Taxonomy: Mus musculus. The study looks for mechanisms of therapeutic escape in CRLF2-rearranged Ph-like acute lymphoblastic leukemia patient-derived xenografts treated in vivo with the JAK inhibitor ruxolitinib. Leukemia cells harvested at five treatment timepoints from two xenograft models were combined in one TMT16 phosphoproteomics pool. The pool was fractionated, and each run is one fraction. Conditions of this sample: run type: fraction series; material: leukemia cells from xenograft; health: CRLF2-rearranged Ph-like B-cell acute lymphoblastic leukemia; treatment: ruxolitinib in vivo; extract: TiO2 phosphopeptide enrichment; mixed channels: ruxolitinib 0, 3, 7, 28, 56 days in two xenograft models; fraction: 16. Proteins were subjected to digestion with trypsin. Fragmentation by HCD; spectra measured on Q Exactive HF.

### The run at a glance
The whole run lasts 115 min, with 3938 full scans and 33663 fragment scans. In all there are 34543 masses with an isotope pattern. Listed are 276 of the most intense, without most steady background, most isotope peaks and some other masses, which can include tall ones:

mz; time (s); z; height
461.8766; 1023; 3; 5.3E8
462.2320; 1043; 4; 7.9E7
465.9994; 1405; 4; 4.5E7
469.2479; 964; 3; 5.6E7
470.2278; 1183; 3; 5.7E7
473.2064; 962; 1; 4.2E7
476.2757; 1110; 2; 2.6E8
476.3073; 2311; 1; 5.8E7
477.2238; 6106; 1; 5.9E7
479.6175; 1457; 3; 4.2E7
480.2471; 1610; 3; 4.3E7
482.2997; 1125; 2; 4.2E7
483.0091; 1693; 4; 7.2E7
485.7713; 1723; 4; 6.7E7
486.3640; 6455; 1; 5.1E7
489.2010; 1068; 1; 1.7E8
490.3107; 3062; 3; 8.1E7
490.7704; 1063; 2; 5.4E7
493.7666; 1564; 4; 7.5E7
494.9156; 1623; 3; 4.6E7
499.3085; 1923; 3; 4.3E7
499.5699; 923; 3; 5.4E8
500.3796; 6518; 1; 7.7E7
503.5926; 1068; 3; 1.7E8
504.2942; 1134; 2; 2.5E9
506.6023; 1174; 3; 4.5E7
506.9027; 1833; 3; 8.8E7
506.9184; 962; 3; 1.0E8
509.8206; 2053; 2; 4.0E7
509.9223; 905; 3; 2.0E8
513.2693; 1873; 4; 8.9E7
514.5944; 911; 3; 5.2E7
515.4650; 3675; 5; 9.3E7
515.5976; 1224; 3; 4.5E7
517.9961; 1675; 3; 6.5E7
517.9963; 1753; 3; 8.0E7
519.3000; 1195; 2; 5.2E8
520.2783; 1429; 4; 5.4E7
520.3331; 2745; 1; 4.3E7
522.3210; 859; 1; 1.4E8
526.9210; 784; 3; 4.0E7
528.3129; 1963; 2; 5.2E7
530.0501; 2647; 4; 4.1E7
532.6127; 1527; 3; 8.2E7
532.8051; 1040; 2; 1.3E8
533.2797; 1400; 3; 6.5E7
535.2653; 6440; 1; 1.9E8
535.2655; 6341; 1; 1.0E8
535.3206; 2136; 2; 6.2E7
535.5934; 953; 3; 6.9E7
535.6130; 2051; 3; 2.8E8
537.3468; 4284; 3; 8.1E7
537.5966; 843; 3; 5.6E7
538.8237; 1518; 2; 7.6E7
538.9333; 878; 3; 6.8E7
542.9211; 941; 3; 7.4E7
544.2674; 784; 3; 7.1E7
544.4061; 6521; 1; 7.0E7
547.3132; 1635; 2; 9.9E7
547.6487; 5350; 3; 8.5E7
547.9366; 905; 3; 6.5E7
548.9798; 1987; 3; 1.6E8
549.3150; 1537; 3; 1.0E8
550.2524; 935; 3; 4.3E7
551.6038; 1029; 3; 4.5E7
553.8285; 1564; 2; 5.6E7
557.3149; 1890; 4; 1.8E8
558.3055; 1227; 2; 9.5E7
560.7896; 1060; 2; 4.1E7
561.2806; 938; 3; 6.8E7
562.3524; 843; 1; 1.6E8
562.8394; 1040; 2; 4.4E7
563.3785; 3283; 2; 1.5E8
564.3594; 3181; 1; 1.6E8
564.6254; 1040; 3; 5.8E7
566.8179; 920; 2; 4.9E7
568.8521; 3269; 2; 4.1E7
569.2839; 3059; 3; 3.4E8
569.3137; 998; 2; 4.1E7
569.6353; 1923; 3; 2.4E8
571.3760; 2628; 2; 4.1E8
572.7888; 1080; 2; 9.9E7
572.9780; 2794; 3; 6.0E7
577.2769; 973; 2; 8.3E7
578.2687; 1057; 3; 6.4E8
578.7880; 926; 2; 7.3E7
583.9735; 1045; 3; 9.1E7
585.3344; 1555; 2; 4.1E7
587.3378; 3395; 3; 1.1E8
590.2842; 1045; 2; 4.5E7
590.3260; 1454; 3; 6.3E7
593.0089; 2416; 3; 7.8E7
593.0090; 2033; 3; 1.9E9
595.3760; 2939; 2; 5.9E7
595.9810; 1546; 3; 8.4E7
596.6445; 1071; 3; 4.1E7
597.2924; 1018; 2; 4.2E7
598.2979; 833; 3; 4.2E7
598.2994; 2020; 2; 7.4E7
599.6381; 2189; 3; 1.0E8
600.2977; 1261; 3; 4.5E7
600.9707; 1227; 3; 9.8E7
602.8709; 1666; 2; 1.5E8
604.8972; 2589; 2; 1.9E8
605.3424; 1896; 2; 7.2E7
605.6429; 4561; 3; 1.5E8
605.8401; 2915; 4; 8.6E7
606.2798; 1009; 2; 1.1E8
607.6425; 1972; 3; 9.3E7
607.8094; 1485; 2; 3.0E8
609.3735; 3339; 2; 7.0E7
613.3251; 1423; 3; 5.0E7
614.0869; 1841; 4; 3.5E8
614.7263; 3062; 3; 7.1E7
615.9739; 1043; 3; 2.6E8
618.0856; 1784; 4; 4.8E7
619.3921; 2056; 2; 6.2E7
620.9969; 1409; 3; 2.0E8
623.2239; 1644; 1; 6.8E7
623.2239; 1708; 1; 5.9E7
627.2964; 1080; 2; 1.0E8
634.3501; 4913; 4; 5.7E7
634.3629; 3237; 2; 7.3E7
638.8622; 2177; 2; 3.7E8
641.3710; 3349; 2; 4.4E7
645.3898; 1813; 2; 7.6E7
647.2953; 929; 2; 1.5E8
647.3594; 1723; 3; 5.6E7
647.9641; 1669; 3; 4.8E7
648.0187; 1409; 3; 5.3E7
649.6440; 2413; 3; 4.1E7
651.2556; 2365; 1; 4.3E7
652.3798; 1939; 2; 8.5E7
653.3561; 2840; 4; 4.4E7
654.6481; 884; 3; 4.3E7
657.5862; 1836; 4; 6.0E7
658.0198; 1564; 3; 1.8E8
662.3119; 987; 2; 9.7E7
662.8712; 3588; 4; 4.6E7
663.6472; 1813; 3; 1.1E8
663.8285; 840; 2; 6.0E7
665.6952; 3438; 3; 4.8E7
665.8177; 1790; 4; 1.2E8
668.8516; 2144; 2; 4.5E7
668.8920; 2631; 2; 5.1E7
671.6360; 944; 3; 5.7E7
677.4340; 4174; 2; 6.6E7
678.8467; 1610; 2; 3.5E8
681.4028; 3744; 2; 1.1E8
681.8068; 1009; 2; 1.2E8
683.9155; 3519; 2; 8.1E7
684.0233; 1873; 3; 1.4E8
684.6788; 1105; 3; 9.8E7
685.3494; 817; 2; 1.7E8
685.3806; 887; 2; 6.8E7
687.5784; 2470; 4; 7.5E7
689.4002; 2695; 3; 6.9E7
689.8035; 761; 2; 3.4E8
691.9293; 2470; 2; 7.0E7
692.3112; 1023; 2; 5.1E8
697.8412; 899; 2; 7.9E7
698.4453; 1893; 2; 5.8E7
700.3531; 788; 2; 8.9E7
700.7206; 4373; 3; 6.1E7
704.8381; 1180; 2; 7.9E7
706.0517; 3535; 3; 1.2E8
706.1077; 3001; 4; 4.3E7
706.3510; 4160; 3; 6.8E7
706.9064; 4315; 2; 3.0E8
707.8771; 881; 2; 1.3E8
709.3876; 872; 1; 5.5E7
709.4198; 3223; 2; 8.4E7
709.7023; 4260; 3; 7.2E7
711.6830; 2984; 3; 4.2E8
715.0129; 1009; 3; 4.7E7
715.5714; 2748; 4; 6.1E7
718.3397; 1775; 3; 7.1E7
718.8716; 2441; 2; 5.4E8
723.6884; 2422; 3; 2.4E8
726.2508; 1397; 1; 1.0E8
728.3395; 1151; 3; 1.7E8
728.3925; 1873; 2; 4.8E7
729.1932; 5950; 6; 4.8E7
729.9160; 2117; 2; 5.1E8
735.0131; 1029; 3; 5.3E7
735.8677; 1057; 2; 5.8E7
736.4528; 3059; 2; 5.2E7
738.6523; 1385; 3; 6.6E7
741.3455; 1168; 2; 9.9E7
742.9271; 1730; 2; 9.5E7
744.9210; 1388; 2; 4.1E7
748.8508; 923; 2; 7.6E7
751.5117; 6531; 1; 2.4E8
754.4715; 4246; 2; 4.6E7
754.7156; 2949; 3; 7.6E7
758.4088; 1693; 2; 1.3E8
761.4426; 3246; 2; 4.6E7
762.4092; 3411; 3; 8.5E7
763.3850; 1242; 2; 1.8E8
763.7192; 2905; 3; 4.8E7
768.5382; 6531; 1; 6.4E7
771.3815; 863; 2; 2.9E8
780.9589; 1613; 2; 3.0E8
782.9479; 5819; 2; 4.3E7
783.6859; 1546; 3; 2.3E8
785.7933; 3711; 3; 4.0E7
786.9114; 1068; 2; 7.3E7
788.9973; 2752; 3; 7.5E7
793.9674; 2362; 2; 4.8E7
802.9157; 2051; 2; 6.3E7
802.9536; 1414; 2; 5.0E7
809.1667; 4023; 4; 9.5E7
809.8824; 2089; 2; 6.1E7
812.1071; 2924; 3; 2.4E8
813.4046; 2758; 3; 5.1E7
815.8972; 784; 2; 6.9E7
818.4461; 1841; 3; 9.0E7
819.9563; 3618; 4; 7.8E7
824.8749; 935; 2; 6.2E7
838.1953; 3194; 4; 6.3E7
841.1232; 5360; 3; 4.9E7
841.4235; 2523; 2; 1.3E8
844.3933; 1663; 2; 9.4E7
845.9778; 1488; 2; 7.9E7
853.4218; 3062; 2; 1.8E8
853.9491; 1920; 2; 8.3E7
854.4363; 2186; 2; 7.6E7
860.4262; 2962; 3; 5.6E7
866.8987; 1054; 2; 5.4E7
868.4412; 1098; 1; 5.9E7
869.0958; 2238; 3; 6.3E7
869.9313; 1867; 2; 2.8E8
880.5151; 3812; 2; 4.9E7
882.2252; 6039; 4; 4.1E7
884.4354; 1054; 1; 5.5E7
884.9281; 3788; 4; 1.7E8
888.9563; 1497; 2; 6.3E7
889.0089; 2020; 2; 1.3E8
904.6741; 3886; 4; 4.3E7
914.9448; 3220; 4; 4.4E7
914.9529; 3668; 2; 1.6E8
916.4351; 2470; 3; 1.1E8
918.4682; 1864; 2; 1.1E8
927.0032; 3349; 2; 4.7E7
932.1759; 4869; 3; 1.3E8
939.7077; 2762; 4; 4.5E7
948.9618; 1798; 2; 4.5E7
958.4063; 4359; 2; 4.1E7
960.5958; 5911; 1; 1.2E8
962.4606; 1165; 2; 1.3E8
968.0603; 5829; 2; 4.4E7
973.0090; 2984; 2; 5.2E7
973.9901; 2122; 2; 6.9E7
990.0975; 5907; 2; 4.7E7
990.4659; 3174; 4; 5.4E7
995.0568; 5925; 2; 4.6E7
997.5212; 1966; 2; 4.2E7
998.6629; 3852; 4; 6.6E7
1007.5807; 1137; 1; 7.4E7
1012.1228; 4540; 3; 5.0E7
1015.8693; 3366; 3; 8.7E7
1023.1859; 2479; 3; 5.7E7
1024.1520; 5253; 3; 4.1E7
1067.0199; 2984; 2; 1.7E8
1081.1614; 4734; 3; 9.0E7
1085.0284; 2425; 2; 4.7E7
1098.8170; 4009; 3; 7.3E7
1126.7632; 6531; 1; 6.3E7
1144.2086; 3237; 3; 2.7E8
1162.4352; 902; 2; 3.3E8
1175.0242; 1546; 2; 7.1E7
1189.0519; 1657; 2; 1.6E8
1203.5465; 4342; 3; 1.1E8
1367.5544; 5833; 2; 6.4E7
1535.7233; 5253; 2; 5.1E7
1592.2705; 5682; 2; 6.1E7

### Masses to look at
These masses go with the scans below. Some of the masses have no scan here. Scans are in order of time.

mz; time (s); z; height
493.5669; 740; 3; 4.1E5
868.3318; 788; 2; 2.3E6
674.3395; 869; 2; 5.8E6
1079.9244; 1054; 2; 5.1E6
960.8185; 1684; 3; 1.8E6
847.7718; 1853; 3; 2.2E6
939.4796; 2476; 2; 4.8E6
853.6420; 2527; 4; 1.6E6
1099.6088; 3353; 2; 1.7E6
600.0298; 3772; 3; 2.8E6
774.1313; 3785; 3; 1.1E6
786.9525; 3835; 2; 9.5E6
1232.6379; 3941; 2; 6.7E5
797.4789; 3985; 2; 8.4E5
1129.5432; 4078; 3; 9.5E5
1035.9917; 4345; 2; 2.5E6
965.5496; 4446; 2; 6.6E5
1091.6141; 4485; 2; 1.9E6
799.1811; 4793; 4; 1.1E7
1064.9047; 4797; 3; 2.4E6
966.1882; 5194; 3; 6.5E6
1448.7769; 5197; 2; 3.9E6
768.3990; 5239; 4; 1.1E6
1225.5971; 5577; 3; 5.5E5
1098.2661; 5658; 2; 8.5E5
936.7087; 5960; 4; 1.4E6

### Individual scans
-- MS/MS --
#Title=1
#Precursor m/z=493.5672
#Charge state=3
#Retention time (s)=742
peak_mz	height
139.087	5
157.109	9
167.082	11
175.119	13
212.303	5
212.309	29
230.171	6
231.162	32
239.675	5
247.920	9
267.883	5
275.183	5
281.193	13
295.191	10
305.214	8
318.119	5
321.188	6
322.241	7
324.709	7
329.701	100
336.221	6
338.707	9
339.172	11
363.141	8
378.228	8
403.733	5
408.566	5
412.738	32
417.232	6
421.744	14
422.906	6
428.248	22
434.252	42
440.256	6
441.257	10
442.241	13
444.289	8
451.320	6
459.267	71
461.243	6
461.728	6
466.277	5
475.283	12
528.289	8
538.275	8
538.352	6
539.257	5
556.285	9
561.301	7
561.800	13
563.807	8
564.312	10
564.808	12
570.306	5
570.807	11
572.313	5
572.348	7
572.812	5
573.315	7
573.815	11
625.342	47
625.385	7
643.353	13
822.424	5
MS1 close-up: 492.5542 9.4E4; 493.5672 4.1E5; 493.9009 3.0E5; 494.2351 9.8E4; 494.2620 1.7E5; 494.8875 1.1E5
Possible peptides: no reliable match

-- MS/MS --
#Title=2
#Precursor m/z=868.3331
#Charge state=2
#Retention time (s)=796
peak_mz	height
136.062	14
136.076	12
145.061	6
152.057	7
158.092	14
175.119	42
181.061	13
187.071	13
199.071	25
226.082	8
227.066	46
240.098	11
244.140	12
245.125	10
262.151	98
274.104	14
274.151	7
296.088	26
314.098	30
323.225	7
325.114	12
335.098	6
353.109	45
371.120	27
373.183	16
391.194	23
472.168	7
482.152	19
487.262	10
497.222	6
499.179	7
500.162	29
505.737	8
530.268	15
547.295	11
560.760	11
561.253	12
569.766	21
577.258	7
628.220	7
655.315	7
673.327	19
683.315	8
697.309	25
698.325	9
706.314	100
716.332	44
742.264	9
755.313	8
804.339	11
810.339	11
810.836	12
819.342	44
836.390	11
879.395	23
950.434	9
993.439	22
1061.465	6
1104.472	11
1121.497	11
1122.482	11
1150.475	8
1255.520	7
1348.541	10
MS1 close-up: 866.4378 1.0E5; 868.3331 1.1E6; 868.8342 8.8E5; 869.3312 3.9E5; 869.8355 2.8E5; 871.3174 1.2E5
Possible peptides:
1. (+42.01)-S(+79.97)DSGEQNYGERESR (60%)
2. (+42.01)-SDS(+79.97)GEQNYGERESR (40%)
Peaks accounted for (best match): 706.314 -> y12++ | 262.151 -> y2+ | 227.066 -> b2-H3PO4+ | 716.332 -> y6-NH3+ | 819.342 -> parent-H3PO4++ | 175.119 -> y1+ | 314.098 -> b3-H3PO4+ | 500.162 -> b5-H3PO4+ | 371.120 -> b4-H3PO4+ | 697.309 -> y12-H2O++ | 391.194 -> y3+ | 879.395 -> y7-NH3+ | 993.439 -> y8-NH3+ | 569.766 -> y9++ | 373.183 -> y3-H2O+ | 530.268 -> y4-NH3+ | 158.092 -> y1-NH3+ | 274.104 -> internal SGE | 187.071 -> internal GE | 561.253 -> y9-NH3++ | 136.076 -> imm. Y | 244.140 -> y2-H2O+ | 547.295 -> y4+ | 1121.497 -> y9-NH3+ | 560.760 -> y9-H2O++ | 245.125 -> y2-NH3+ | 742.264 -> b7-H3PO4+ | 755.313 -> y13-NH3++ | 505.737 -> y8++ | 628.220 -> b6-H3PO4+ | 497.222 -> y8-NH3++ | 145.061 -> internal SG

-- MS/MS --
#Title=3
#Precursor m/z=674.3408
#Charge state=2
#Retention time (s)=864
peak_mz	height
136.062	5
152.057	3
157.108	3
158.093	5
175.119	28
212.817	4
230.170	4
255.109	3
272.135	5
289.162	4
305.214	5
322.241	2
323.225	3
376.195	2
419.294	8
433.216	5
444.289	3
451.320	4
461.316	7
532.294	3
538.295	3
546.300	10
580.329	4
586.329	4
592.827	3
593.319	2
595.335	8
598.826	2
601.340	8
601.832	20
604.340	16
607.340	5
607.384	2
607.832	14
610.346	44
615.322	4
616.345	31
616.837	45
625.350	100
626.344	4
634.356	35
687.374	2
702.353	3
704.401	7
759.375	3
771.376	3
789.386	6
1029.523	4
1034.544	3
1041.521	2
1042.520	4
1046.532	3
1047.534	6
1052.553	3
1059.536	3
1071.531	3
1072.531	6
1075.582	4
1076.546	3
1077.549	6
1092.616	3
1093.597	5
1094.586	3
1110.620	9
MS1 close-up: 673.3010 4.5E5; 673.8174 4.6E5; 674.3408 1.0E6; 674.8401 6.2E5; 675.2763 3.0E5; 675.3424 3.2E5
Possible peptides:
1. (+304.21)-RSSS(+79.97)LGSNR (85%)
2. (+304.21)-RSS(+79.97)SLGSNR (10%)
Peaks accounted for (best match): 625.350 -> parent-H3PO4++ | 175.119 -> y1+ | 546.300 -> y5+ | 704.401 -> b4-H3PO4+ | 461.316 -> b1+ | 789.386 -> y8-H3PO4+ | 305.214 -> whole tag | 158.093 -> y1-NH3+ | 433.216 -> y4+ | 272.135 -> y2-NH3+ | 289.162 -> y2+ | 1075.582 -> b8-H3PO4+ | 615.322 -> y6-H3PO4+ | 157.108 -> y1-H2O+ | 538.295 -> b8-H3PO4++ | 702.353 -> y7-H3PO4+ | 376.195 -> y3+ | 607.384 -> a3+

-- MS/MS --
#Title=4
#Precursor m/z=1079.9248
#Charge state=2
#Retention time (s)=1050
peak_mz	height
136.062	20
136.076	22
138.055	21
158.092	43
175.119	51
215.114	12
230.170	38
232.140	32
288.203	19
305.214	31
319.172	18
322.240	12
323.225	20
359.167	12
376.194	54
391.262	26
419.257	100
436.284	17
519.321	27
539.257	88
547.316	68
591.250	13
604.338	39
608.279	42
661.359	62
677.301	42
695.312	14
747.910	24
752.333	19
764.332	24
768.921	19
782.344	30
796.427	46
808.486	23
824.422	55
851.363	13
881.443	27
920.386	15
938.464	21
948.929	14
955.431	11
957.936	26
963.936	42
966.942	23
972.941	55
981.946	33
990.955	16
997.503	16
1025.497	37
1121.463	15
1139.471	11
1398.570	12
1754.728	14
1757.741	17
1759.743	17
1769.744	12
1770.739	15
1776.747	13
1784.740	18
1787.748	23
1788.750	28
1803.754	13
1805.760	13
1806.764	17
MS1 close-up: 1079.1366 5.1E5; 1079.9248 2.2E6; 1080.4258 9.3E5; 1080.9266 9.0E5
Possible peptides:
1. (+304.21)-NQGGYGGSSS(+79.97)SSS(+79.97)YGSGR (60%)
2. (+304.21)-NQGGYGGSS(+79.97)SSSS(+79.97)YGSGR (15%)
3. (+304.21)-NQGGYGGSSS(+79.97)SS(+79.97)SYGSGR (5%)
4. other (20%)
Peaks accounted for (best match): 419.257 -> b1+ | 539.257 -> y5+ | 547.316 -> b2+ | 661.359 -> b4+ | 824.422 -> b5+ | 376.194 -> y4+ | 175.119 -> y1+ | 796.427 -> a5+ | 158.092 -> y1-NH3+ | 608.279 -> y6-H3PO4+ | 604.338 -> b3+ | 1025.497 -> b8+ | 232.140 -> y2+ | 305.214 -> whole tag | 782.344 -> y8-H3PO4+ | 881.443 -> b6+ | 519.321 -> a2+ | 391.262 -> a1+ | 136.076 -> imm. Y | 938.464 -> b7+ | 319.172 -> y3+ | 997.503 -> a8+ | 695.312 -> y7-H3PO4+ | 215.114 -> y2-NH3+ | 359.167 -> y4-NH3+

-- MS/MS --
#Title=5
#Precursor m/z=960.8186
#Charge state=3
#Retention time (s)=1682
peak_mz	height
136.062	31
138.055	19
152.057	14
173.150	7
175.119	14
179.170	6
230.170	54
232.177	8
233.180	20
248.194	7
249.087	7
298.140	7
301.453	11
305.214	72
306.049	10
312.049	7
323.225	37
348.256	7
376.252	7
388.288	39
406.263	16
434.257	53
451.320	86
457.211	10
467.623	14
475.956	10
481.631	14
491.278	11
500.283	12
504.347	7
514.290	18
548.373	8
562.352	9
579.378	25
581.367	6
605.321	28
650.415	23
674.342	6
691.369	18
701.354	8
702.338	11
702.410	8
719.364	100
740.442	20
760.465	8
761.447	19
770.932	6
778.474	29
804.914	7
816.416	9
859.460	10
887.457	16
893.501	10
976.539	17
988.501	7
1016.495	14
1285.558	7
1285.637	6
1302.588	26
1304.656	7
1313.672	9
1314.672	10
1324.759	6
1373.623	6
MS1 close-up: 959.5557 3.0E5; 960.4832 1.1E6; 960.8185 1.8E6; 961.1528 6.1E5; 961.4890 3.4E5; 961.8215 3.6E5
Possible peptides:
1. (+304.21)-DANNPAENGDAK(+304.21)T(+79.97)DQAQK(+304.21) with an M+1 precursor (98%)
Peaks accounted for: 719.364 -> b4+ | 451.320 -> y1+ | 305.214 -> whole tag | 778.474 -> y4+ | 605.321 -> b3+ | 1302.588 -> b10+ | 579.378 -> y2+ | 650.415 -> y3+ | 740.442 -> y8-H3PO4++ | 761.447 -> y4-NH3+ | 691.369 -> a4+ | 976.539 -> y6-H3PO4+ | 887.457 -> b6+ | 1016.495 -> b7+ | 491.278 -> b2+ | 702.338 -> b4-NH3+ | 893.501 -> y5+ | 859.460 -> a6+ | 816.416 -> b5+ | 562.352 -> y2-NH3+ | 760.465 -> y4-H2O+ | 701.354 -> b4-H2O+ | 504.347 -> internal AK(+304.21) | 1285.558 -> b10-NH3+ | 298.140 -> internal PAE | 988.501 -> a7+ | 1373.623 -> b11+

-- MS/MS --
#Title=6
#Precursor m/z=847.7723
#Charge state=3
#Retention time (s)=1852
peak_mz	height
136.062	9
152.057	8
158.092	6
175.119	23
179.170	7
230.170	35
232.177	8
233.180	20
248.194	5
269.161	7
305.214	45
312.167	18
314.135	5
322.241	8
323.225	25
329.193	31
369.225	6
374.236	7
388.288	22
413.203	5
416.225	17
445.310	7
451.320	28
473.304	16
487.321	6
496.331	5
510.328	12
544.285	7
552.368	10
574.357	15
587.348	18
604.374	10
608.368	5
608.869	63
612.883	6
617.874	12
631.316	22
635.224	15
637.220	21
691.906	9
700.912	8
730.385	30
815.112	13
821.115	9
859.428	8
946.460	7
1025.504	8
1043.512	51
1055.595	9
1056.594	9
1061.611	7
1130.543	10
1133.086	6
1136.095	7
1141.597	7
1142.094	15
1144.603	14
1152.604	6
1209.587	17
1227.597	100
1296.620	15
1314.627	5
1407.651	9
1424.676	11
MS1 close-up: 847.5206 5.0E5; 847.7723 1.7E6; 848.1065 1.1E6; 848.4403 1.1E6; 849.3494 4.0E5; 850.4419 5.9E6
Possible peptides:
1. (+304.21)-PANK(+304.21)QS(+79.97)PSPSEVSQSPGR (98%)
Peaks accounted for: 1227.597 -> y12+ | 608.869 -> b6-H3PO4++ | 1043.512 -> y10+ | 305.214 -> whole tag | 329.193 -> y3+ | 730.385 -> y7+ | 175.119 -> y1+ | 631.316 -> y6+ | 312.167 -> y3-NH3+ | 587.348 -> b3+ | 1209.587 -> y12-H2O+ | 416.225 -> y4+ | 473.304 -> b2+ | 1296.620 -> y13-H3PO4+ | 574.357 -> b5++ | 815.112 -> parent-H3PO4+++ | 510.328 -> b4++ | 1424.676 -> y14-H3PO4+ | 1130.543 -> y11+ | 859.428 -> y8+ | 1025.504 -> y10-H2O+ | 700.912 -> b8-H3PO4++ | 445.310 -> a2+ | 946.460 -> y9+ | 544.285 -> y5+ | 158.092 -> y1-NH3+ | 413.203 -> internal PSEV | 314.135 -> internal PSE

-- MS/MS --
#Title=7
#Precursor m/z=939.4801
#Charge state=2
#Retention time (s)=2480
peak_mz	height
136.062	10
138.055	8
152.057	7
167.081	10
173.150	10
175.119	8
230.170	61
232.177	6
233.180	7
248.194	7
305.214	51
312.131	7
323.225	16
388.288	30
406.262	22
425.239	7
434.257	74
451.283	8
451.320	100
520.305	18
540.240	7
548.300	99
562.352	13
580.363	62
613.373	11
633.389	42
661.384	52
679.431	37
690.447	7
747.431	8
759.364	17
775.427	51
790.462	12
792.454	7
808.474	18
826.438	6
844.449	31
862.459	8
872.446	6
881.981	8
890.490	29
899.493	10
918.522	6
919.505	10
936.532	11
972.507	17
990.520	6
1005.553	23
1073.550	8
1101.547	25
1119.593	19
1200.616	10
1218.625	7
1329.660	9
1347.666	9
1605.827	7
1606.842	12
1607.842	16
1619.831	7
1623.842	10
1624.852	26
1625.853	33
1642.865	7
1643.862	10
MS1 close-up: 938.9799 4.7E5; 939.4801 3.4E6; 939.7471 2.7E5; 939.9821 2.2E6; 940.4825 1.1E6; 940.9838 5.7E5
Possible peptides:
1. (+304.21)-ENINS(+79.97)QEVEK(+304.21) (99%)
Peaks accounted for: 451.320 -> y1+ | 548.300 -> b2+ | 434.257 -> b1+ | 580.363 -> y2+ | 661.384 -> b3+ | 305.214 -> whole tag | 775.427 -> b4+ | 633.389 -> a3+ | 679.431 -> y3+ | 844.449 -> b5-H3PO4+ | 890.490 -> parent-H3PO4++ | 1101.547 -> b7-H3PO4+ | 1005.553 -> y6-H3PO4+ | 406.262 -> a1+ | 1119.593 -> y7-H3PO4+ | 808.474 -> y4+ | 520.305 -> a2+ | 972.507 -> b6-H3PO4+ | 562.352 -> y2-H2O+ | 790.462 -> y4-H2O+ | 936.532 -> y5+ | 1200.616 -> b8-H3PO4+ | 919.505 -> y5-NH3+ | 1329.660 -> b9-H3PO4+ | 747.431 -> a4+ | 918.522 -> y5-H2O+

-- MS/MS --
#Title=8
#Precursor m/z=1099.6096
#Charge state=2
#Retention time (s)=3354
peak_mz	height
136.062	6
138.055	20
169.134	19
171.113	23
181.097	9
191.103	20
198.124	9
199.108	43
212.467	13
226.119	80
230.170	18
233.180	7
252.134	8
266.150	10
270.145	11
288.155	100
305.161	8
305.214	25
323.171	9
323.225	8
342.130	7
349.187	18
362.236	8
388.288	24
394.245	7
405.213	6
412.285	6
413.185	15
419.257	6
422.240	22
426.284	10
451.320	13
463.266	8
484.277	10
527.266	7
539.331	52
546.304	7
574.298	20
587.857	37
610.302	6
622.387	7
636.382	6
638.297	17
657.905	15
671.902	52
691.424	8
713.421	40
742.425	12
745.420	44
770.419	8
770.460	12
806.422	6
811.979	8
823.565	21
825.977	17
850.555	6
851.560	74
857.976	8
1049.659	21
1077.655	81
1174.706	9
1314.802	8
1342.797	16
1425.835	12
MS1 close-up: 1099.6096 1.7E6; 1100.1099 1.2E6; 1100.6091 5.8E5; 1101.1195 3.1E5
Possible peptides:
1. (+304.21)-GGK(+304.21)PEPPAM(+15.99)PQPVPTA (99%)
Peaks accounted for: 288.155 -> y3+ | 1077.655 -> b5+ | 851.560 -> b3+ | 671.902 -> b8++ | 745.420 -> b9++ | 305.214 -> whole tag | 422.240 -> internal PQPV | 1049.659 -> a5+ | 823.565 -> a3+ | 191.103 -> y2+ | 638.297 -> internal PPAM(+15.99)PQ | 1342.797 -> b8+ | 413.185 -> internal PPAM(+15.99) | 1425.835 -> b9-CH4SO+ | 270.145 -> y3-H2O+ | 266.150 -> internal PPA | 484.277 -> y5+ | 323.171 -> internal PQP | 1174.706 -> b6+ | 857.976 -> b11++ | 362.236 -> b1+ | 1314.802 -> a8+ | 419.257 -> b2+

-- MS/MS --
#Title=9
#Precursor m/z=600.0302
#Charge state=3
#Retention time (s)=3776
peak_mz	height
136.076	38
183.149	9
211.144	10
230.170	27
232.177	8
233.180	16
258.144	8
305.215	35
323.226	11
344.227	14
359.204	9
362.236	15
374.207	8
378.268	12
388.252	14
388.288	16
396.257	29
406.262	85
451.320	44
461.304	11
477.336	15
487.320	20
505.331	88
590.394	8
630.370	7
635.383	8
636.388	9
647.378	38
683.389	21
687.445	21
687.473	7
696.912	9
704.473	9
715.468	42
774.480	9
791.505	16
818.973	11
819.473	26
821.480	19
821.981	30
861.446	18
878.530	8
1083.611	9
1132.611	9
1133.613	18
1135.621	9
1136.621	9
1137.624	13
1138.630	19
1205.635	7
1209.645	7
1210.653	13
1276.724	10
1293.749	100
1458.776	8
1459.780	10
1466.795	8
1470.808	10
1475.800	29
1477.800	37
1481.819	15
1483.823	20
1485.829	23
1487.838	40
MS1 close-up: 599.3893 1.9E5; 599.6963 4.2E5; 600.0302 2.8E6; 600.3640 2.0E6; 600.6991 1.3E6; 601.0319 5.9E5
Possible peptides:
1. (+304.21)-TVPLYESPRK(+304.21) (99%)
Peaks accounted for: 1293.749 -> y8+ | 505.331 -> b2+ | 406.262 -> b1+ | 451.320 -> y1+ | 715.468 -> b4+ | 136.076 -> imm. Y | 647.378 -> y8++ | 305.215 -> whole tag | 396.257 -> y4++ | 687.445 -> y3-NH3+ | 487.320 -> b2-H2O+ | 791.505 -> y4+ | 477.336 -> a2+ | 344.227 -> y3-NH3++ | 378.268 -> a1+ | 211.144 -> internal PL | 1276.724 -> y8-NH3+ | 774.480 -> y4-NH3+ | 1083.611 -> y6+ | 183.149 -> internal PL-CO | 704.473 -> y3+ | 696.912 -> y9++ | 374.207 -> internal PLY | 590.394 -> y2-NH3+ | 878.530 -> b5+ | 687.473 -> a4+

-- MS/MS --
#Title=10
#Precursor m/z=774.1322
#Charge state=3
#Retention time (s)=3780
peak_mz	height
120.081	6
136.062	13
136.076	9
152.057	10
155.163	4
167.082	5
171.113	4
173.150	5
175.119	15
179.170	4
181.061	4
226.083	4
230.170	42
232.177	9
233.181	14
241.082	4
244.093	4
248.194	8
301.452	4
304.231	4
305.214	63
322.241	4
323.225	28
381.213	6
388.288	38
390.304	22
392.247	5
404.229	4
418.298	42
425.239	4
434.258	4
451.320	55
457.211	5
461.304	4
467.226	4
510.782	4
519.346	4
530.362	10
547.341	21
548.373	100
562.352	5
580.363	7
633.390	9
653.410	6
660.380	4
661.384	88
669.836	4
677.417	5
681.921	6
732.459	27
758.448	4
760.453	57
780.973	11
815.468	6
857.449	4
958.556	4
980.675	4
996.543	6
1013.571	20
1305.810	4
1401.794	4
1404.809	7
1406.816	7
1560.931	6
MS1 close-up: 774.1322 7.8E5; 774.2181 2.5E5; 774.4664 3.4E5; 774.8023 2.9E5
Possible peptides:
1. (+304.21)-IENVPTGPNNK(+304.21)PK(+304.21) (99%)
Peaks accounted for: 548.373 -> y2+ | 661.384 -> b3+ | 305.214 -> whole tag | 760.453 -> b4+ | 451.320 -> y1+ | 418.298 -> b1+ | 732.459 -> a4+ | 390.304 -> a1+ | 547.341 -> b2+ | 780.973 -> y9++ | 530.362 -> y2-H2O+ | 633.390 -> a3+ | 681.921 -> y7++ | 1560.931 -> y9+ | 653.410 -> y6++ | 1305.810 -> y6+ | 758.448 -> internal PNNK(+304.21) | 226.083 -> internal EN-H2O | 244.093 -> internal EN | 958.556 -> b6+ | 980.675 -> y3+ | 519.346 -> a2+ | 467.226 -> internal PTGPN

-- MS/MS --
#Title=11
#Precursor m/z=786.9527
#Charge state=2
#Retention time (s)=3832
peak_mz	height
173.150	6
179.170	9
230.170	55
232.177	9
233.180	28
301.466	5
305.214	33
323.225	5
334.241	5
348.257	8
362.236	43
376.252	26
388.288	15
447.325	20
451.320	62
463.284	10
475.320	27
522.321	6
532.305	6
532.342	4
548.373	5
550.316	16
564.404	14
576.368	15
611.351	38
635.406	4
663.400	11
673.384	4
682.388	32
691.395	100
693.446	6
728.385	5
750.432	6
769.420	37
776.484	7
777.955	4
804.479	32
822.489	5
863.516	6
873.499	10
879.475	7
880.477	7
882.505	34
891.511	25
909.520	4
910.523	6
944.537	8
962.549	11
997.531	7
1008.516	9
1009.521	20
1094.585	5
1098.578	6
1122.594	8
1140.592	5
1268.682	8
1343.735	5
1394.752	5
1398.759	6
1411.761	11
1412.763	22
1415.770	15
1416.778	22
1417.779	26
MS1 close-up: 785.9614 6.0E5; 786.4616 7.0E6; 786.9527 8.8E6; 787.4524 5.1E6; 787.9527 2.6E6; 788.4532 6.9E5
Possible peptides:
1. (+304.21)-GLTDLSAC(+57.02)K(+304.21) (99%)
Peaks accounted for: 691.395 -> b4+ | 451.320 -> y1+ | 362.236 -> b1+ | 611.351 -> y2+ | 769.420 -> y4+ | 882.505 -> y5+ | 305.214 -> whole tag | 682.388 -> y3+ | 804.479 -> b5+ | 475.320 -> b2+ | 891.511 -> b6+ | 447.325 -> a2+ | 576.368 -> b3+ | 962.549 -> b7+ | 873.499 -> b6-H2O+ | 944.537 -> b7-H2O+ | 997.531 -> y6+ | 776.484 -> a5+ | 863.516 -> a6+ | 1098.578 -> y7+ | 548.373 -> a3+ | 334.241 -> a1+ | 673.384 -> b4-H2O+
Likely co-fragmented peptide: (+304.21)-ASSLSEELK(+304.21) (2+, m/z 786.46): 463.284 -> b2+ | 550.316 -> b3+ | 564.404 -> y2+ | 663.400 -> b4+ | 693.446 -> y3+ | 750.432 -> b5+ | 822.489 -> y4+ | 879.475 -> b6+ | 909.520 -> y5+ | 1008.516 -> b7+

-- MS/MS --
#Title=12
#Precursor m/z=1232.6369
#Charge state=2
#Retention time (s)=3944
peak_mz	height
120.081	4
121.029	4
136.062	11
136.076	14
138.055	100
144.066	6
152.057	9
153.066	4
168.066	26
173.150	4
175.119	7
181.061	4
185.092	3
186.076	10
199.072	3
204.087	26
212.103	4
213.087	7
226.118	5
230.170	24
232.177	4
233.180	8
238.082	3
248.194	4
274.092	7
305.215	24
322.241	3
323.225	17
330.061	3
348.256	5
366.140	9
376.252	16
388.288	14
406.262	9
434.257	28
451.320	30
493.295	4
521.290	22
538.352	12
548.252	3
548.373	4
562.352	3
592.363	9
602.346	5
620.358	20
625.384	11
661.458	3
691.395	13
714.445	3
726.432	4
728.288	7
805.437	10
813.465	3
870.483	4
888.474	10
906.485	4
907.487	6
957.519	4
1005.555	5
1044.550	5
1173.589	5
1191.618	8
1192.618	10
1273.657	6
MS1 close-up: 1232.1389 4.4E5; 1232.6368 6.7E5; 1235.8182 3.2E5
Possible peptides:
1. (+304.21)-ESVANTVADVESSGSTSSK(+304.21) with an M+1 precursor (99%)
Peaks accounted for: 451.320 -> y1+ | 434.257 -> b1+ | 305.215 -> whole tag | 521.290 -> b2+ | 620.358 -> b3+ | 691.395 -> b4+ | 538.352 -> y2+ | 625.384 -> y3+ | 805.437 -> b5+ | 1192.618 -> b9+ iso1 | 888.474 -> b6-H2O+ | 406.262 -> a1+ | 592.363 -> a3+ | 1191.618 -> b9+ | 907.487 -> b6+ iso1 | 1273.657 -> b10-NH3+ | 1044.550 -> y8+ | 1005.555 -> b7+ | 1173.589 -> y9+ | 602.346 -> b3-H2O+ | 906.485 -> b6+ | 957.519 -> y7+ | 726.432 -> y4+ | 870.483 -> y6+ | 493.295 -> a2+ | 813.465 -> y5+

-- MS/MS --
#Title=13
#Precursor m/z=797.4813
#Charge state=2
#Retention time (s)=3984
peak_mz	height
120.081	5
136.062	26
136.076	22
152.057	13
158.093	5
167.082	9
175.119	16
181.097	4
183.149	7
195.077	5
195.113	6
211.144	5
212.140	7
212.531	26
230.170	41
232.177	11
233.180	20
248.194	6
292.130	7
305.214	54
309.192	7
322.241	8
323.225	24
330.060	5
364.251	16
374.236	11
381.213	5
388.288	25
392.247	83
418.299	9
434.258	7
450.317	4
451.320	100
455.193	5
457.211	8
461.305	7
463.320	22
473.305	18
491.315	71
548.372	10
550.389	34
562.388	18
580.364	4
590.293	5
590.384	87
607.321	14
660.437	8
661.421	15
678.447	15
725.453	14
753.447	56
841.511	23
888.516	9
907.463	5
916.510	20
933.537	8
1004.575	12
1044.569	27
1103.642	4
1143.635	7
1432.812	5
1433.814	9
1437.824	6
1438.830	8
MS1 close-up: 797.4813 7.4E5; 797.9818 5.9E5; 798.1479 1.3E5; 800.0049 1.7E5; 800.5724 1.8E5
Possible peptides:
1. (+304.21)-SVVYYQVK(+304.21) (99%)
Peaks accounted for: 451.320 -> y1+ | 590.384 -> b3+ | 392.247 -> b1+ | 491.315 -> b2+ | 753.447 -> b4+ | 305.214 -> whole tag | 550.389 -> y2+ | 1044.569 -> b6+ | 841.511 -> y4+ | 136.076 -> imm. Y | 463.320 -> a2+ | 916.510 -> b5+ | 562.388 -> a3+ | 473.305 -> b2-H2O+ | 364.251 -> a1+ | 678.447 -> y3+ | 661.421 -> y3-NH3+ | 725.453 -> a4+ | 1004.575 -> y5+ | 888.516 -> a5+ | 660.437 -> y3-H2O+ | 1143.635 -> b7+ | 292.130 -> internal YQ | 455.193 -> internal YYQ | 1103.642 -> y6+

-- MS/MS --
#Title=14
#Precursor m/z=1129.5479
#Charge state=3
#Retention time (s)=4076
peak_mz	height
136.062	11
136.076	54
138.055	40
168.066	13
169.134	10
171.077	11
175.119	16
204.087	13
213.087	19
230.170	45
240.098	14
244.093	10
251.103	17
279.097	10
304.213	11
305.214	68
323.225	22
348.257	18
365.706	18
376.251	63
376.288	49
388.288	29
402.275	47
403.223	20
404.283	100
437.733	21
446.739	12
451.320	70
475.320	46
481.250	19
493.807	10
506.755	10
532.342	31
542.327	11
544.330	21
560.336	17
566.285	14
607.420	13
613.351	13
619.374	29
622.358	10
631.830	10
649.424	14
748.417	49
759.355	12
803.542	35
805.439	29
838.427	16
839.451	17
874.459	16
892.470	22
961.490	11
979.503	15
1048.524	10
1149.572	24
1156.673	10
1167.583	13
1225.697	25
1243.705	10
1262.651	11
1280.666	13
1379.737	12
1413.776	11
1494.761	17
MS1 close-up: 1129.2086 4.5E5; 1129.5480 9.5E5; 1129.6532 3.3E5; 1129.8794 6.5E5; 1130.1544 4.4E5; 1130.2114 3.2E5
Possible peptides:
1. (+304.21)-VAGSEGSSSTLVDYTSTSS(+79.97)TGGS(+79.97)PVRK(+304.21) with an M+1 precursor (25%)
2. (+304.21)-VAGSEGSSSTLVDYTSTS(+79.97)STGGS(+79.97)PVRK(+304.21) with an M+1 precursor (20%)
3. (+304.21)-VAGSEGSSSTLVDY(+79.97)TSTSSTGGS(+79.97)PVRK(+304.21) with an M+1 precursor (15%)
4. (+304.21)-VAGSEGSSSTLVDYTS(+79.97)TSSTGGS(+79.97)PVRK(+304.21) with an M+1 precursor (15%)
5. other (25%)
Peaks accounted for (best match): 404.283 -> b1+ | 451.320 -> y1+ | 305.214 -> whole tag | 136.076 -> imm. Y | 376.288 -> a1+ | 748.417 -> b5+ | 402.275 -> y4++ | 475.320 -> b2+ | 803.542 -> y4+ | 532.342 -> b3+ | 805.439 -> b6+ | 619.374 -> b4+ | 1149.572 -> b10-H2O+ | 892.470 -> b7+ | 544.330 -> y8-H3PO4++ | 1494.761 -> b13+ | 251.103 -> internal DY-CO | 874.459 -> b7-H2O+ | 979.503 -> b8+ | 607.420 -> y2+ | 1167.583 -> b10+ | 1280.666 -> b11+ | 1379.737 -> b12+ | 1262.651 -> b11-H2O+ | 961.490 -> b8-H2O+ | 304.213 -> y2++ | 1048.524 -> b9-H2O+ | 279.097 -> internal DY | 493.807 -> y7-H3PO4++

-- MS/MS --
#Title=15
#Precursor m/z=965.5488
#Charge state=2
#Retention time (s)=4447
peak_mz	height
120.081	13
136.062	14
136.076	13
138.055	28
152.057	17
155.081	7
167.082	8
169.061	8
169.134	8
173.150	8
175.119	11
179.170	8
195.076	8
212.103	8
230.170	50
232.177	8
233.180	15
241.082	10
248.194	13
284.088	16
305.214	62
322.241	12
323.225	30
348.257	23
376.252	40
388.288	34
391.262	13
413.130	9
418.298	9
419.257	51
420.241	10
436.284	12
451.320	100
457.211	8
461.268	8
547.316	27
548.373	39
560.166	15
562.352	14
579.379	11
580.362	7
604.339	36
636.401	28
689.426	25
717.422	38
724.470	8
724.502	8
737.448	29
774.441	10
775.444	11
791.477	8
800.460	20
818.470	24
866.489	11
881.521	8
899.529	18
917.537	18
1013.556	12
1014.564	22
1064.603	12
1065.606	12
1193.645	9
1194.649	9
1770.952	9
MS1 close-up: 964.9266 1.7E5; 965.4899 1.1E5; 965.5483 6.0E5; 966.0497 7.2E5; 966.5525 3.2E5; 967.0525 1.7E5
Possible peptides:
1. (+304.21)-NQGLTVFETGQK(+304.21) (99%)
Peaks accounted for: 451.320 -> y1+ | 305.214 -> whole tag | 419.257 -> b1+ | 717.422 -> b4+ | 604.339 -> b3+ | 737.448 -> y4+ | 636.401 -> y3+ | 547.316 -> b2+ | 689.426 -> a4+ | 818.470 -> b5+ | 800.460 -> b5-H2O+ | 917.537 -> b6+ | 899.529 -> b6-H2O+ | 562.352 -> y2-NH3+ | 120.081 -> imm. F | 391.262 -> a1+ | 1065.606 -> b7+ iso1 | 1013.556 -> y6+ | 1064.603 -> b7+ | 866.489 -> y5+ | 579.379 -> y2+ | 1194.649 -> b8+ iso1 | 1193.645 -> b8+

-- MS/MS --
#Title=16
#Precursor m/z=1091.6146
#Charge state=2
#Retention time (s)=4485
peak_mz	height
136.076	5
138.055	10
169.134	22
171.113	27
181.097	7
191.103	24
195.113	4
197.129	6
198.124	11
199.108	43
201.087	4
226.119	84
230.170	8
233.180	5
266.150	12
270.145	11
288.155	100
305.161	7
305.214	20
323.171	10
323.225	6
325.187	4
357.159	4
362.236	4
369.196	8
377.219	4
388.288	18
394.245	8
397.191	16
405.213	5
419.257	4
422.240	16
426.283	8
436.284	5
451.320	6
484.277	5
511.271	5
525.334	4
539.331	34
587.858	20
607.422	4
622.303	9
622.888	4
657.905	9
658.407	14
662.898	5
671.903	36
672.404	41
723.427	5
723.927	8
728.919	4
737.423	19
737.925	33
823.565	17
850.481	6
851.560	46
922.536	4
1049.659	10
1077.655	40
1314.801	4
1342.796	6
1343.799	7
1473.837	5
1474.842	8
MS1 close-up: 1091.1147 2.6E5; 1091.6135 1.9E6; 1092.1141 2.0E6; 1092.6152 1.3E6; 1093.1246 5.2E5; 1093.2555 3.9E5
Relative to scan 8, this peptide measures about 15.99 Da lighter. The peaks in common include scan 8's b2+, b3+, b5+, b8+, b8++, y2+, y3+ and y5+. Shifted by that mass, divided by the ion's charge: that scan's b9++ to 737.423.
Possible peptides:
1. (+304.21)-GGK(+304.21)PEPPAMPQPVPTA (99%)
Peaks accounted for: 288.155 -> y3+ | 851.560 -> b3+ | 672.404 -> b8++ iso1 | 1077.655 -> b5+ | 671.903 -> b8++ | 737.925 -> b9++ iso1 | 191.103 -> y2+ | 305.214 -> whole tag | 737.423 -> b9++ | 823.565 -> a3+ | 422.240 -> internal PQPV | 397.191 -> internal PPAM | 266.150 -> internal PPA | 270.145 -> y3-H2O+ | 323.171 -> internal PQP | 1049.659 -> a5+ | 622.303 -> internal PPAMPQ | 1343.799 -> b8+ iso1 | 1342.796 -> b8+ | 662.898 -> b8-H2O++ | 484.277 -> y5+ | 1473.837 -> b9+ | 362.236 -> b1+ | 357.159 -> internal MPQ | 1314.801 -> a8+ | 325.187 -> internal QPV | 419.257 -> b2+

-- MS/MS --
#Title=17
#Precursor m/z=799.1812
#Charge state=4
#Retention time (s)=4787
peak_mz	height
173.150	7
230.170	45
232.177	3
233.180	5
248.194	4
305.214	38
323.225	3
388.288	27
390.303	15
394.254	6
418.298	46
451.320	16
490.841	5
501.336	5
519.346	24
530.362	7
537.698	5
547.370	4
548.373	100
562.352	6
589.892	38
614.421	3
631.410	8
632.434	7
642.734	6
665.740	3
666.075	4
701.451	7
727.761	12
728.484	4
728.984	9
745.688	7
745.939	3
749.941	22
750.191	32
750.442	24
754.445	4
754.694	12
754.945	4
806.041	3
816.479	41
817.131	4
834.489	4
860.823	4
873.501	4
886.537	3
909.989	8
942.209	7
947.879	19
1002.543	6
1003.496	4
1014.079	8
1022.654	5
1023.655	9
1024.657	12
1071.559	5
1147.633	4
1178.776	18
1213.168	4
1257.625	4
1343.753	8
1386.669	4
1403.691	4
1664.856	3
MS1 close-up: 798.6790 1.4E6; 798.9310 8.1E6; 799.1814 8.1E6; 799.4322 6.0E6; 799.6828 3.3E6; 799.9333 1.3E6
Possible peptides:
1. (+304.21)-LTLS(+79.97)DGES(+79.97)GEEK(+304.21)PTK(+304.21)PK(+304.21) with an M+1 precursor (98%)
Peaks accounted for: 548.373 -> y2+ | 418.298 -> b1+ | 816.479 -> b5-H3PO4+ | 589.892 -> y5++ | 305.214 -> whole tag | 519.346 -> b2+ | 1178.776 -> y5+ | 451.320 -> y1+ | 390.303 -> a1+ | 631.410 -> internal K(+304.21)PT | 530.362 -> y2-H2O+ | 701.451 -> b4-H3PO4+ | 632.434 -> b3+ | 562.352 -> internal EK(+304.21) | 1002.543 -> b7-H3PO4+ | 642.734 -> y9+++ | 537.698 -> y6+++ | 490.841 -> y3++ | 501.336 -> b2-H2O+ | 873.501 -> b6-H3PO4+ | 614.421 -> b3-H2O+ | 806.041 -> y6++

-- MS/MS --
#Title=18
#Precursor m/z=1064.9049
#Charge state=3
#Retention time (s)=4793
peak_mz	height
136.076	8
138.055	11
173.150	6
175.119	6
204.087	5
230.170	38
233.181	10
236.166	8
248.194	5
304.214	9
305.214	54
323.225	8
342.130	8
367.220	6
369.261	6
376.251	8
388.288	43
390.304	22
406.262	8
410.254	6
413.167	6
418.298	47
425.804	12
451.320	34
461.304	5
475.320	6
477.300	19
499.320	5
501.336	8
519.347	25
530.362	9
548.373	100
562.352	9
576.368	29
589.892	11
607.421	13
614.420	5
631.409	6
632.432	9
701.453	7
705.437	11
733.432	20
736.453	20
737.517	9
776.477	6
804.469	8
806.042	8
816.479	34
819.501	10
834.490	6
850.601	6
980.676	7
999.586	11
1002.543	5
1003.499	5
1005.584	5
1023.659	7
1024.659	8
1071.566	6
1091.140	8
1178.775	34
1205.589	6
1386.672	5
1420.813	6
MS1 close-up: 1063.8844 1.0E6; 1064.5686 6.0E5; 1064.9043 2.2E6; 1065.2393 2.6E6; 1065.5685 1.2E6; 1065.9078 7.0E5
Possible peptides:
1. (+304.21)-LTLS(+79.97)DGES(+79.97)GEEK(+304.21)PTK(+304.21)PK(+304.21) (99%)
Peaks accounted for: 548.373 -> y2+ | 305.214 -> whole tag | 418.298 -> b1+ | 816.479 -> b5-H3PO4+ | 451.320 -> y1+ | 1178.775 -> y5+ | 519.347 -> b2+ | 390.304 -> a1+ | 589.892 -> y5++ | 562.352 -> internal EK(+304.21) | 530.362 -> y2-H2O+ | 632.432 -> b3+ | 501.336 -> b2-H2O+ | 806.042 -> y6++ | 1091.140 -> y12-H3PO4++ | 701.453 -> b4-H3PO4+ | 980.676 -> y3+ | 631.409 -> internal K(+304.21)PT | 1002.543 -> b7-H3PO4+ | 614.420 -> b3-H2O+

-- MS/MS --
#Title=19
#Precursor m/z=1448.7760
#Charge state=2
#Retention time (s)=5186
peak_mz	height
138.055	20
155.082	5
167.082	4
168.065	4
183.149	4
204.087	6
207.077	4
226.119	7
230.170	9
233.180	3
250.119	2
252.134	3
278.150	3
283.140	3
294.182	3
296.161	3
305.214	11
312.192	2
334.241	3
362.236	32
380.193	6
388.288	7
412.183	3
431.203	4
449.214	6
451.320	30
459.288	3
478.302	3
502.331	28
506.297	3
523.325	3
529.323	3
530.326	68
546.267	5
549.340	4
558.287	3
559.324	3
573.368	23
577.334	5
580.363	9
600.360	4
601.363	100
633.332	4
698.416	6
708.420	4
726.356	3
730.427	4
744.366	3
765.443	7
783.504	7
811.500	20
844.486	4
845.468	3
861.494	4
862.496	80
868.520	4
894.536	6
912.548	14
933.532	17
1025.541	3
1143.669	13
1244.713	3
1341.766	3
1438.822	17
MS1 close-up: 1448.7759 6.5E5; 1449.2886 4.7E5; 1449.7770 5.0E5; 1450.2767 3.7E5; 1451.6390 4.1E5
Possible peptides:
1. (+304.21)-GPAAPLTPGPQS(+79.97)PPTPLAPGQEK(+304.21) (99%)
Peaks accounted for: 601.363 -> b4+ | 862.496 -> y5+ | 530.326 -> b3+ | 362.236 -> b1+ | 451.320 -> y1+ | 502.331 -> a3+ | 573.368 -> a4+ | 811.500 -> b6+ | 933.532 -> y6+ | 1438.822 -> y11+ | 912.548 -> b7+ | 1143.669 -> y8+ | 305.214 -> whole tag | 580.363 -> y2+ | 226.119 -> internal PQ | 765.443 -> y4+ | 783.504 -> a6+ | 380.193 -> internal PGPQ | 698.416 -> b5+ | 894.536 -> b7-H2O+ | 577.334 -> internal PPTPLA | 155.082 -> internal PG | 844.486 -> y5-H2O+ | 708.420 -> y3+ | 506.297 -> internal PPTPL | 283.140 -> internal GPQ | 278.150 -> internal PPT-H2O | 296.161 -> internal PPT | 1244.713 -> y9+ | 334.241 -> a1+ | 412.183 -> internal PGQE | 459.288 -> b2+ | 1341.766 -> y10+ | 294.182 -> internal PLT-H2O | 252.134 -> internal PGP | 845.468 -> y5-NH3+ | 312.192 -> internal PLT

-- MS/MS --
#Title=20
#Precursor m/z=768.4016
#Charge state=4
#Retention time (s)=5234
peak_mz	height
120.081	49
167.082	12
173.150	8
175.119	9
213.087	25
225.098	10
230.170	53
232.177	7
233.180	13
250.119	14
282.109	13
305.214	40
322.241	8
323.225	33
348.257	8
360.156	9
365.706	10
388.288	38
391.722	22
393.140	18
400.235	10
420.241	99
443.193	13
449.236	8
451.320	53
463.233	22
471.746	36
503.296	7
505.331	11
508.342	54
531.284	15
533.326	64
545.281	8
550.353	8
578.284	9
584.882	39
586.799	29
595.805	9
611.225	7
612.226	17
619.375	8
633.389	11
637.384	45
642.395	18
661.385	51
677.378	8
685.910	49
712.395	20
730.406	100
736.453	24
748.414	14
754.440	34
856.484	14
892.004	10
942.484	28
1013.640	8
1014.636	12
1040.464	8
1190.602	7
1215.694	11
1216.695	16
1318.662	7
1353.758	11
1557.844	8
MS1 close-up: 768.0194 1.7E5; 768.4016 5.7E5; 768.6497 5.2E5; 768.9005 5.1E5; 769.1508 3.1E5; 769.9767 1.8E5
Possible peptides:
1. (+304.21)-DLQS(+79.97)PDFTAGFHSDK(+304.21)VEGK(+304.21) (99%)
Peaks accounted for: 730.406 -> b4-H3PO4+ | 420.241 -> b1+ | 533.326 -> b2+ | 508.342 -> y2+ | 451.320 -> y1+ | 661.385 -> b3+ | 685.910 -> y7++ | 120.081 -> imm. F | 637.384 -> y3+ | 305.214 -> whole tag | 584.882 -> y5++ | 754.440 -> y8++ | 942.484 -> b6-H3PO4+ | 213.087 -> internal PD | 736.453 -> y4+ | 642.395 -> y6++ | 856.484 -> y10++ | 633.389 -> a3+ | 505.331 -> a2+ | 892.004 -> y11++ | 225.098 -> internal HS | 360.156 -> internal PDF | 1040.464 -> b6+ | 619.375 -> y3-H2O+ | 1190.602 -> b8-H3PO4+ | 503.296 -> y8+++ | 1318.662 -> b10-H3PO4+

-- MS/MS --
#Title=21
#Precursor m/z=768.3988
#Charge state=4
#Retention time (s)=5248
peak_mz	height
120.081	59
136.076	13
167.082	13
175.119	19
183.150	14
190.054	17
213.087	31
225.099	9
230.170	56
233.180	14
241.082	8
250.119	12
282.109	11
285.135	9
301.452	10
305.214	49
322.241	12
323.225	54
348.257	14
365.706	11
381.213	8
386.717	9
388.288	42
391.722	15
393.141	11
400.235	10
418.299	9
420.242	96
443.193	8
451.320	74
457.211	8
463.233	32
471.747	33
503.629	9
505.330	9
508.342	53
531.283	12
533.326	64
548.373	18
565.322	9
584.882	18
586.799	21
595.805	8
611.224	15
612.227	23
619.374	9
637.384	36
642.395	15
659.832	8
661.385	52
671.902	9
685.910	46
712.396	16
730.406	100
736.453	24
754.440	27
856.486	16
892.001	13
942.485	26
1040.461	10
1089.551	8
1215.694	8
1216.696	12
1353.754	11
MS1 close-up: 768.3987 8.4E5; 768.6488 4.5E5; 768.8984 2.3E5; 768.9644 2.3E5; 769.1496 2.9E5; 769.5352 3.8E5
The same precursor as scan 20 and at about the same time. The peaks in common include that scan's y3+, y4+, y5++, y6++, y7++, y8++, y10++ and y11++.
Possible peptides:
1. (+304.21)-DLQS(+79.97)PDFTAGFHSDK(+304.21)VEGK(+304.21) (99%)
Peaks accounted for: 730.406 -> b4-H3PO4+ | 420.242 -> b1+ | 451.320 -> y1+ | 533.326 -> b2+ | 120.081 -> imm. F | 508.342 -> y2+ | 661.385 -> b3+ | 305.214 -> whole tag | 685.910 -> y7++ | 637.384 -> y3+ | 213.087 -> internal PD | 754.440 -> y8++ | 942.485 -> b6-H3PO4+ | 736.453 -> y4+ | 584.882 -> y5++ | 856.486 -> y10++ | 642.395 -> y6++ | 892.001 -> y11++ | 1040.461 -> b6+ | 285.135 -> internal FH | 619.374 -> y3-H2O+ | 225.099 -> internal HS | 505.330 -> a2+ | 1089.551 -> b7-H3PO4+

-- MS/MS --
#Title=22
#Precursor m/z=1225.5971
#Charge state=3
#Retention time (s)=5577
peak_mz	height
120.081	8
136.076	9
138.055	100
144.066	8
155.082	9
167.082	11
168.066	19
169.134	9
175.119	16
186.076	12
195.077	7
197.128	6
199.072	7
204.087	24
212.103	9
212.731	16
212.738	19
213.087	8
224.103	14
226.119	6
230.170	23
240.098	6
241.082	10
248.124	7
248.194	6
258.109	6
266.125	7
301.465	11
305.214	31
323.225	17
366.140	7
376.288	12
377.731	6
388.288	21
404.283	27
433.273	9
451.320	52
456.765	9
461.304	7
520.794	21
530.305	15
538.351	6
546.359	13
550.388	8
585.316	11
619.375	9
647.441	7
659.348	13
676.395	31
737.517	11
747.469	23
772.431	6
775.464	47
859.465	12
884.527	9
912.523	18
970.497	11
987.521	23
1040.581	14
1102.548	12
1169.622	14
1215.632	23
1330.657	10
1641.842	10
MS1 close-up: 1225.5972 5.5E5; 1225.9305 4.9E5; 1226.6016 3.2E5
Possible peptides:
1. (+304.21)-VTNGVHQEPNTGSSPGS(+79.97)PTLDIDQSIEQLNR (40%)
2. (+304.21)-VTNGVHQEPNTGSS(+79.97)PGSPTLDIDQSIEQLNR (35%)
3. (+304.21)-VTNGVHQEPNTGS(+79.97)SPGSPTLDIDQSIEQLNR (15%)
4. (+304.21)-VTNGVHQEPNT(+79.97)GSSPGSPTLDIDQSIEQLNR (10%)
Peaks accounted for (best match): 775.464 -> b5+ | 305.214 -> whole tag | 676.395 -> b4+ | 404.283 -> b1+ | 987.521 -> y8+ | 1215.632 -> y10+ | 747.469 -> a5+ | 520.794 -> b7++ | 912.523 -> b6+ | 175.119 -> y1+ | 530.305 -> y4+ | 1169.622 -> b8+ | 1040.581 -> b7+ | 659.348 -> y5+ | 376.288 -> a1+ | 1102.548 -> y9+ | 859.465 -> y7+ | 970.497 -> y8-NH3+ | 585.316 -> b8++ | 1330.657 -> y11+ | 1641.842 -> y14+ | 456.765 -> b6++ | 884.527 -> a6+ | 619.375 -> b3+ | 772.431 -> y6+

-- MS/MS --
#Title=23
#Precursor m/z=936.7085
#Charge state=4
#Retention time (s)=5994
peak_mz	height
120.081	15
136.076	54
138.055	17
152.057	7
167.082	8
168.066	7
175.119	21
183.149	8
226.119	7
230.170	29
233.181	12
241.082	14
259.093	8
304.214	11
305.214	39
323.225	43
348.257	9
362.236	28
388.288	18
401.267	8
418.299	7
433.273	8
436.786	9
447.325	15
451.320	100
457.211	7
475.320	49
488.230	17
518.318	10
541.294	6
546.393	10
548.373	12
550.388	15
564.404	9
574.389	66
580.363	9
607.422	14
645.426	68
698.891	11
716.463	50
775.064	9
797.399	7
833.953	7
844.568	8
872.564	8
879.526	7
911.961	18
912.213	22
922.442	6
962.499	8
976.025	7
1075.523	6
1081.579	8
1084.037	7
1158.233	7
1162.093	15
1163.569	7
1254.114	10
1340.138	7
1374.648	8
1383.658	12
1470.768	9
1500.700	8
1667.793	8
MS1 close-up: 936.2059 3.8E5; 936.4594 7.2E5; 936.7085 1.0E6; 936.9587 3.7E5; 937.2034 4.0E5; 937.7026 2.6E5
Possible peptides:
1. (+304.21)-RGLVAAYS(+79.97)GDSDNEEELVERLESEEEK(+304.21) with an M+2 precursor (20%)
2. (+304.21)-RGLVAAYSGDS(+79.97)DNEEELVERLESEEEK(+304.21) with an M+2 precursor (20%)
3. (+304.21)-RGLVAAYSGDSDNEEELVERLES(+79.97)EEEK(+304.21) with an M+2 precursor (10%)
4. (+304.21)-RGLVAAYS(+79.97)GDSDN(+0.98)EEELVERLESEEEK(+304.21) with an M+1 precursor (5%)
5. other (45%)
Peaks accounted for (best match): 451.320 -> y1+ | 136.076 -> imm. Y | 305.214 -> whole tag | 518.318 -> b7++ | 436.786 -> b6++ | 580.363 -> y2+ | 872.564 -> b6+ | 844.568 -> a6+ | 401.267 -> b5++

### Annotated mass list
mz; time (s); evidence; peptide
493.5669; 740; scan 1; unassigned
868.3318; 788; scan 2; (+42.01)-S(+79.97)DSGEQNYGERESR (site uncertain)
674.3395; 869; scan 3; (+304.21)-RSSS(+79.97)LGSNR (site uncertain)
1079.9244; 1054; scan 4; (+304.21)-NQGGYGGSSS(+79.97)SSS(+79.97)YGSGR (site uncertain)
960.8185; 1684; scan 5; (+304.21)-DANNPAENGDAK(+304.21)T(+79.97)DQAQK(+304.21) with an M+1 precursor
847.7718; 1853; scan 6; (+304.21)-PANK(+304.21)QS(+79.97)PSPSEVSQSPGR
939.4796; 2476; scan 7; (+304.21)-ENINS(+79.97)QEVEK(+304.21)
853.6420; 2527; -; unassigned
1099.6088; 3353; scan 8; (+304.21)-GGK(+304.21)PEPPAM(+15.99)PQPVPTA
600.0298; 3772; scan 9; (+304.21)-TVPLYESPRK(+304.21)
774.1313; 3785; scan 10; (+304.21)-IENVPTGPNNK(+304.21)PK(+304.21)
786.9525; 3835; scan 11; (+304.21)-GLTDLSAC(+57.02)K(+304.21)
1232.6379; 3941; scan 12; (+304.21)-ESVANTVADVESSGSTSSK(+304.21) with an M+1 precursor
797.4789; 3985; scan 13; (+304.21)-SVVYYQVK(+304.21)
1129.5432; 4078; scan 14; (+304.21)-VAGSEGSSSTLVDYTSTSS(+79.97)TGGS(+79.97)PVRK(+304.21) with an M+1 precursor (only a guess)
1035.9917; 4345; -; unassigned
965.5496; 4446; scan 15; (+304.21)-NQGLTVFETGQK(+304.21)
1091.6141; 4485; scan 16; (+304.21)-GGK(+304.21)PEPPAMPQPVPTA
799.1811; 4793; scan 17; (+304.21)-LTLS(+79.97)DGES(+79.97)GEEK(+304.21)PTK(+304.21)PK(+304.21) with an M+1 precursor
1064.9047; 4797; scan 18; (+304.21)-LTLS(+79.97)DGES(+79.97)GEEK(+304.21)PTK(+304.21)PK(+304.21)
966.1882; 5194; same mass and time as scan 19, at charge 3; (+304.21)-GPAAPLTPGPQS(+79.97)PPTPLAPGQEK(+304.21)
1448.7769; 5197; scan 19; (+304.21)-GPAAPLTPGPQS(+79.97)PPTPLAPGQEK(+304.21)
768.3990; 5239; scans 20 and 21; (+304.21)-DLQS(+79.97)PDFTAGFHSDK(+304.21)VEGK(+304.21)
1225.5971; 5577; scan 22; (+304.21)-VTNGVHQEPNTGSSPGS(+79.97)PTLDIDQSIEQLNR (site uncertain)
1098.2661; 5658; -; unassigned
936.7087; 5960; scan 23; (+304.21)-RGLVAAYS(+79.97)GDSDNEEELVERLESEEEK(+304.21) with an M+2 precursor (only a guess)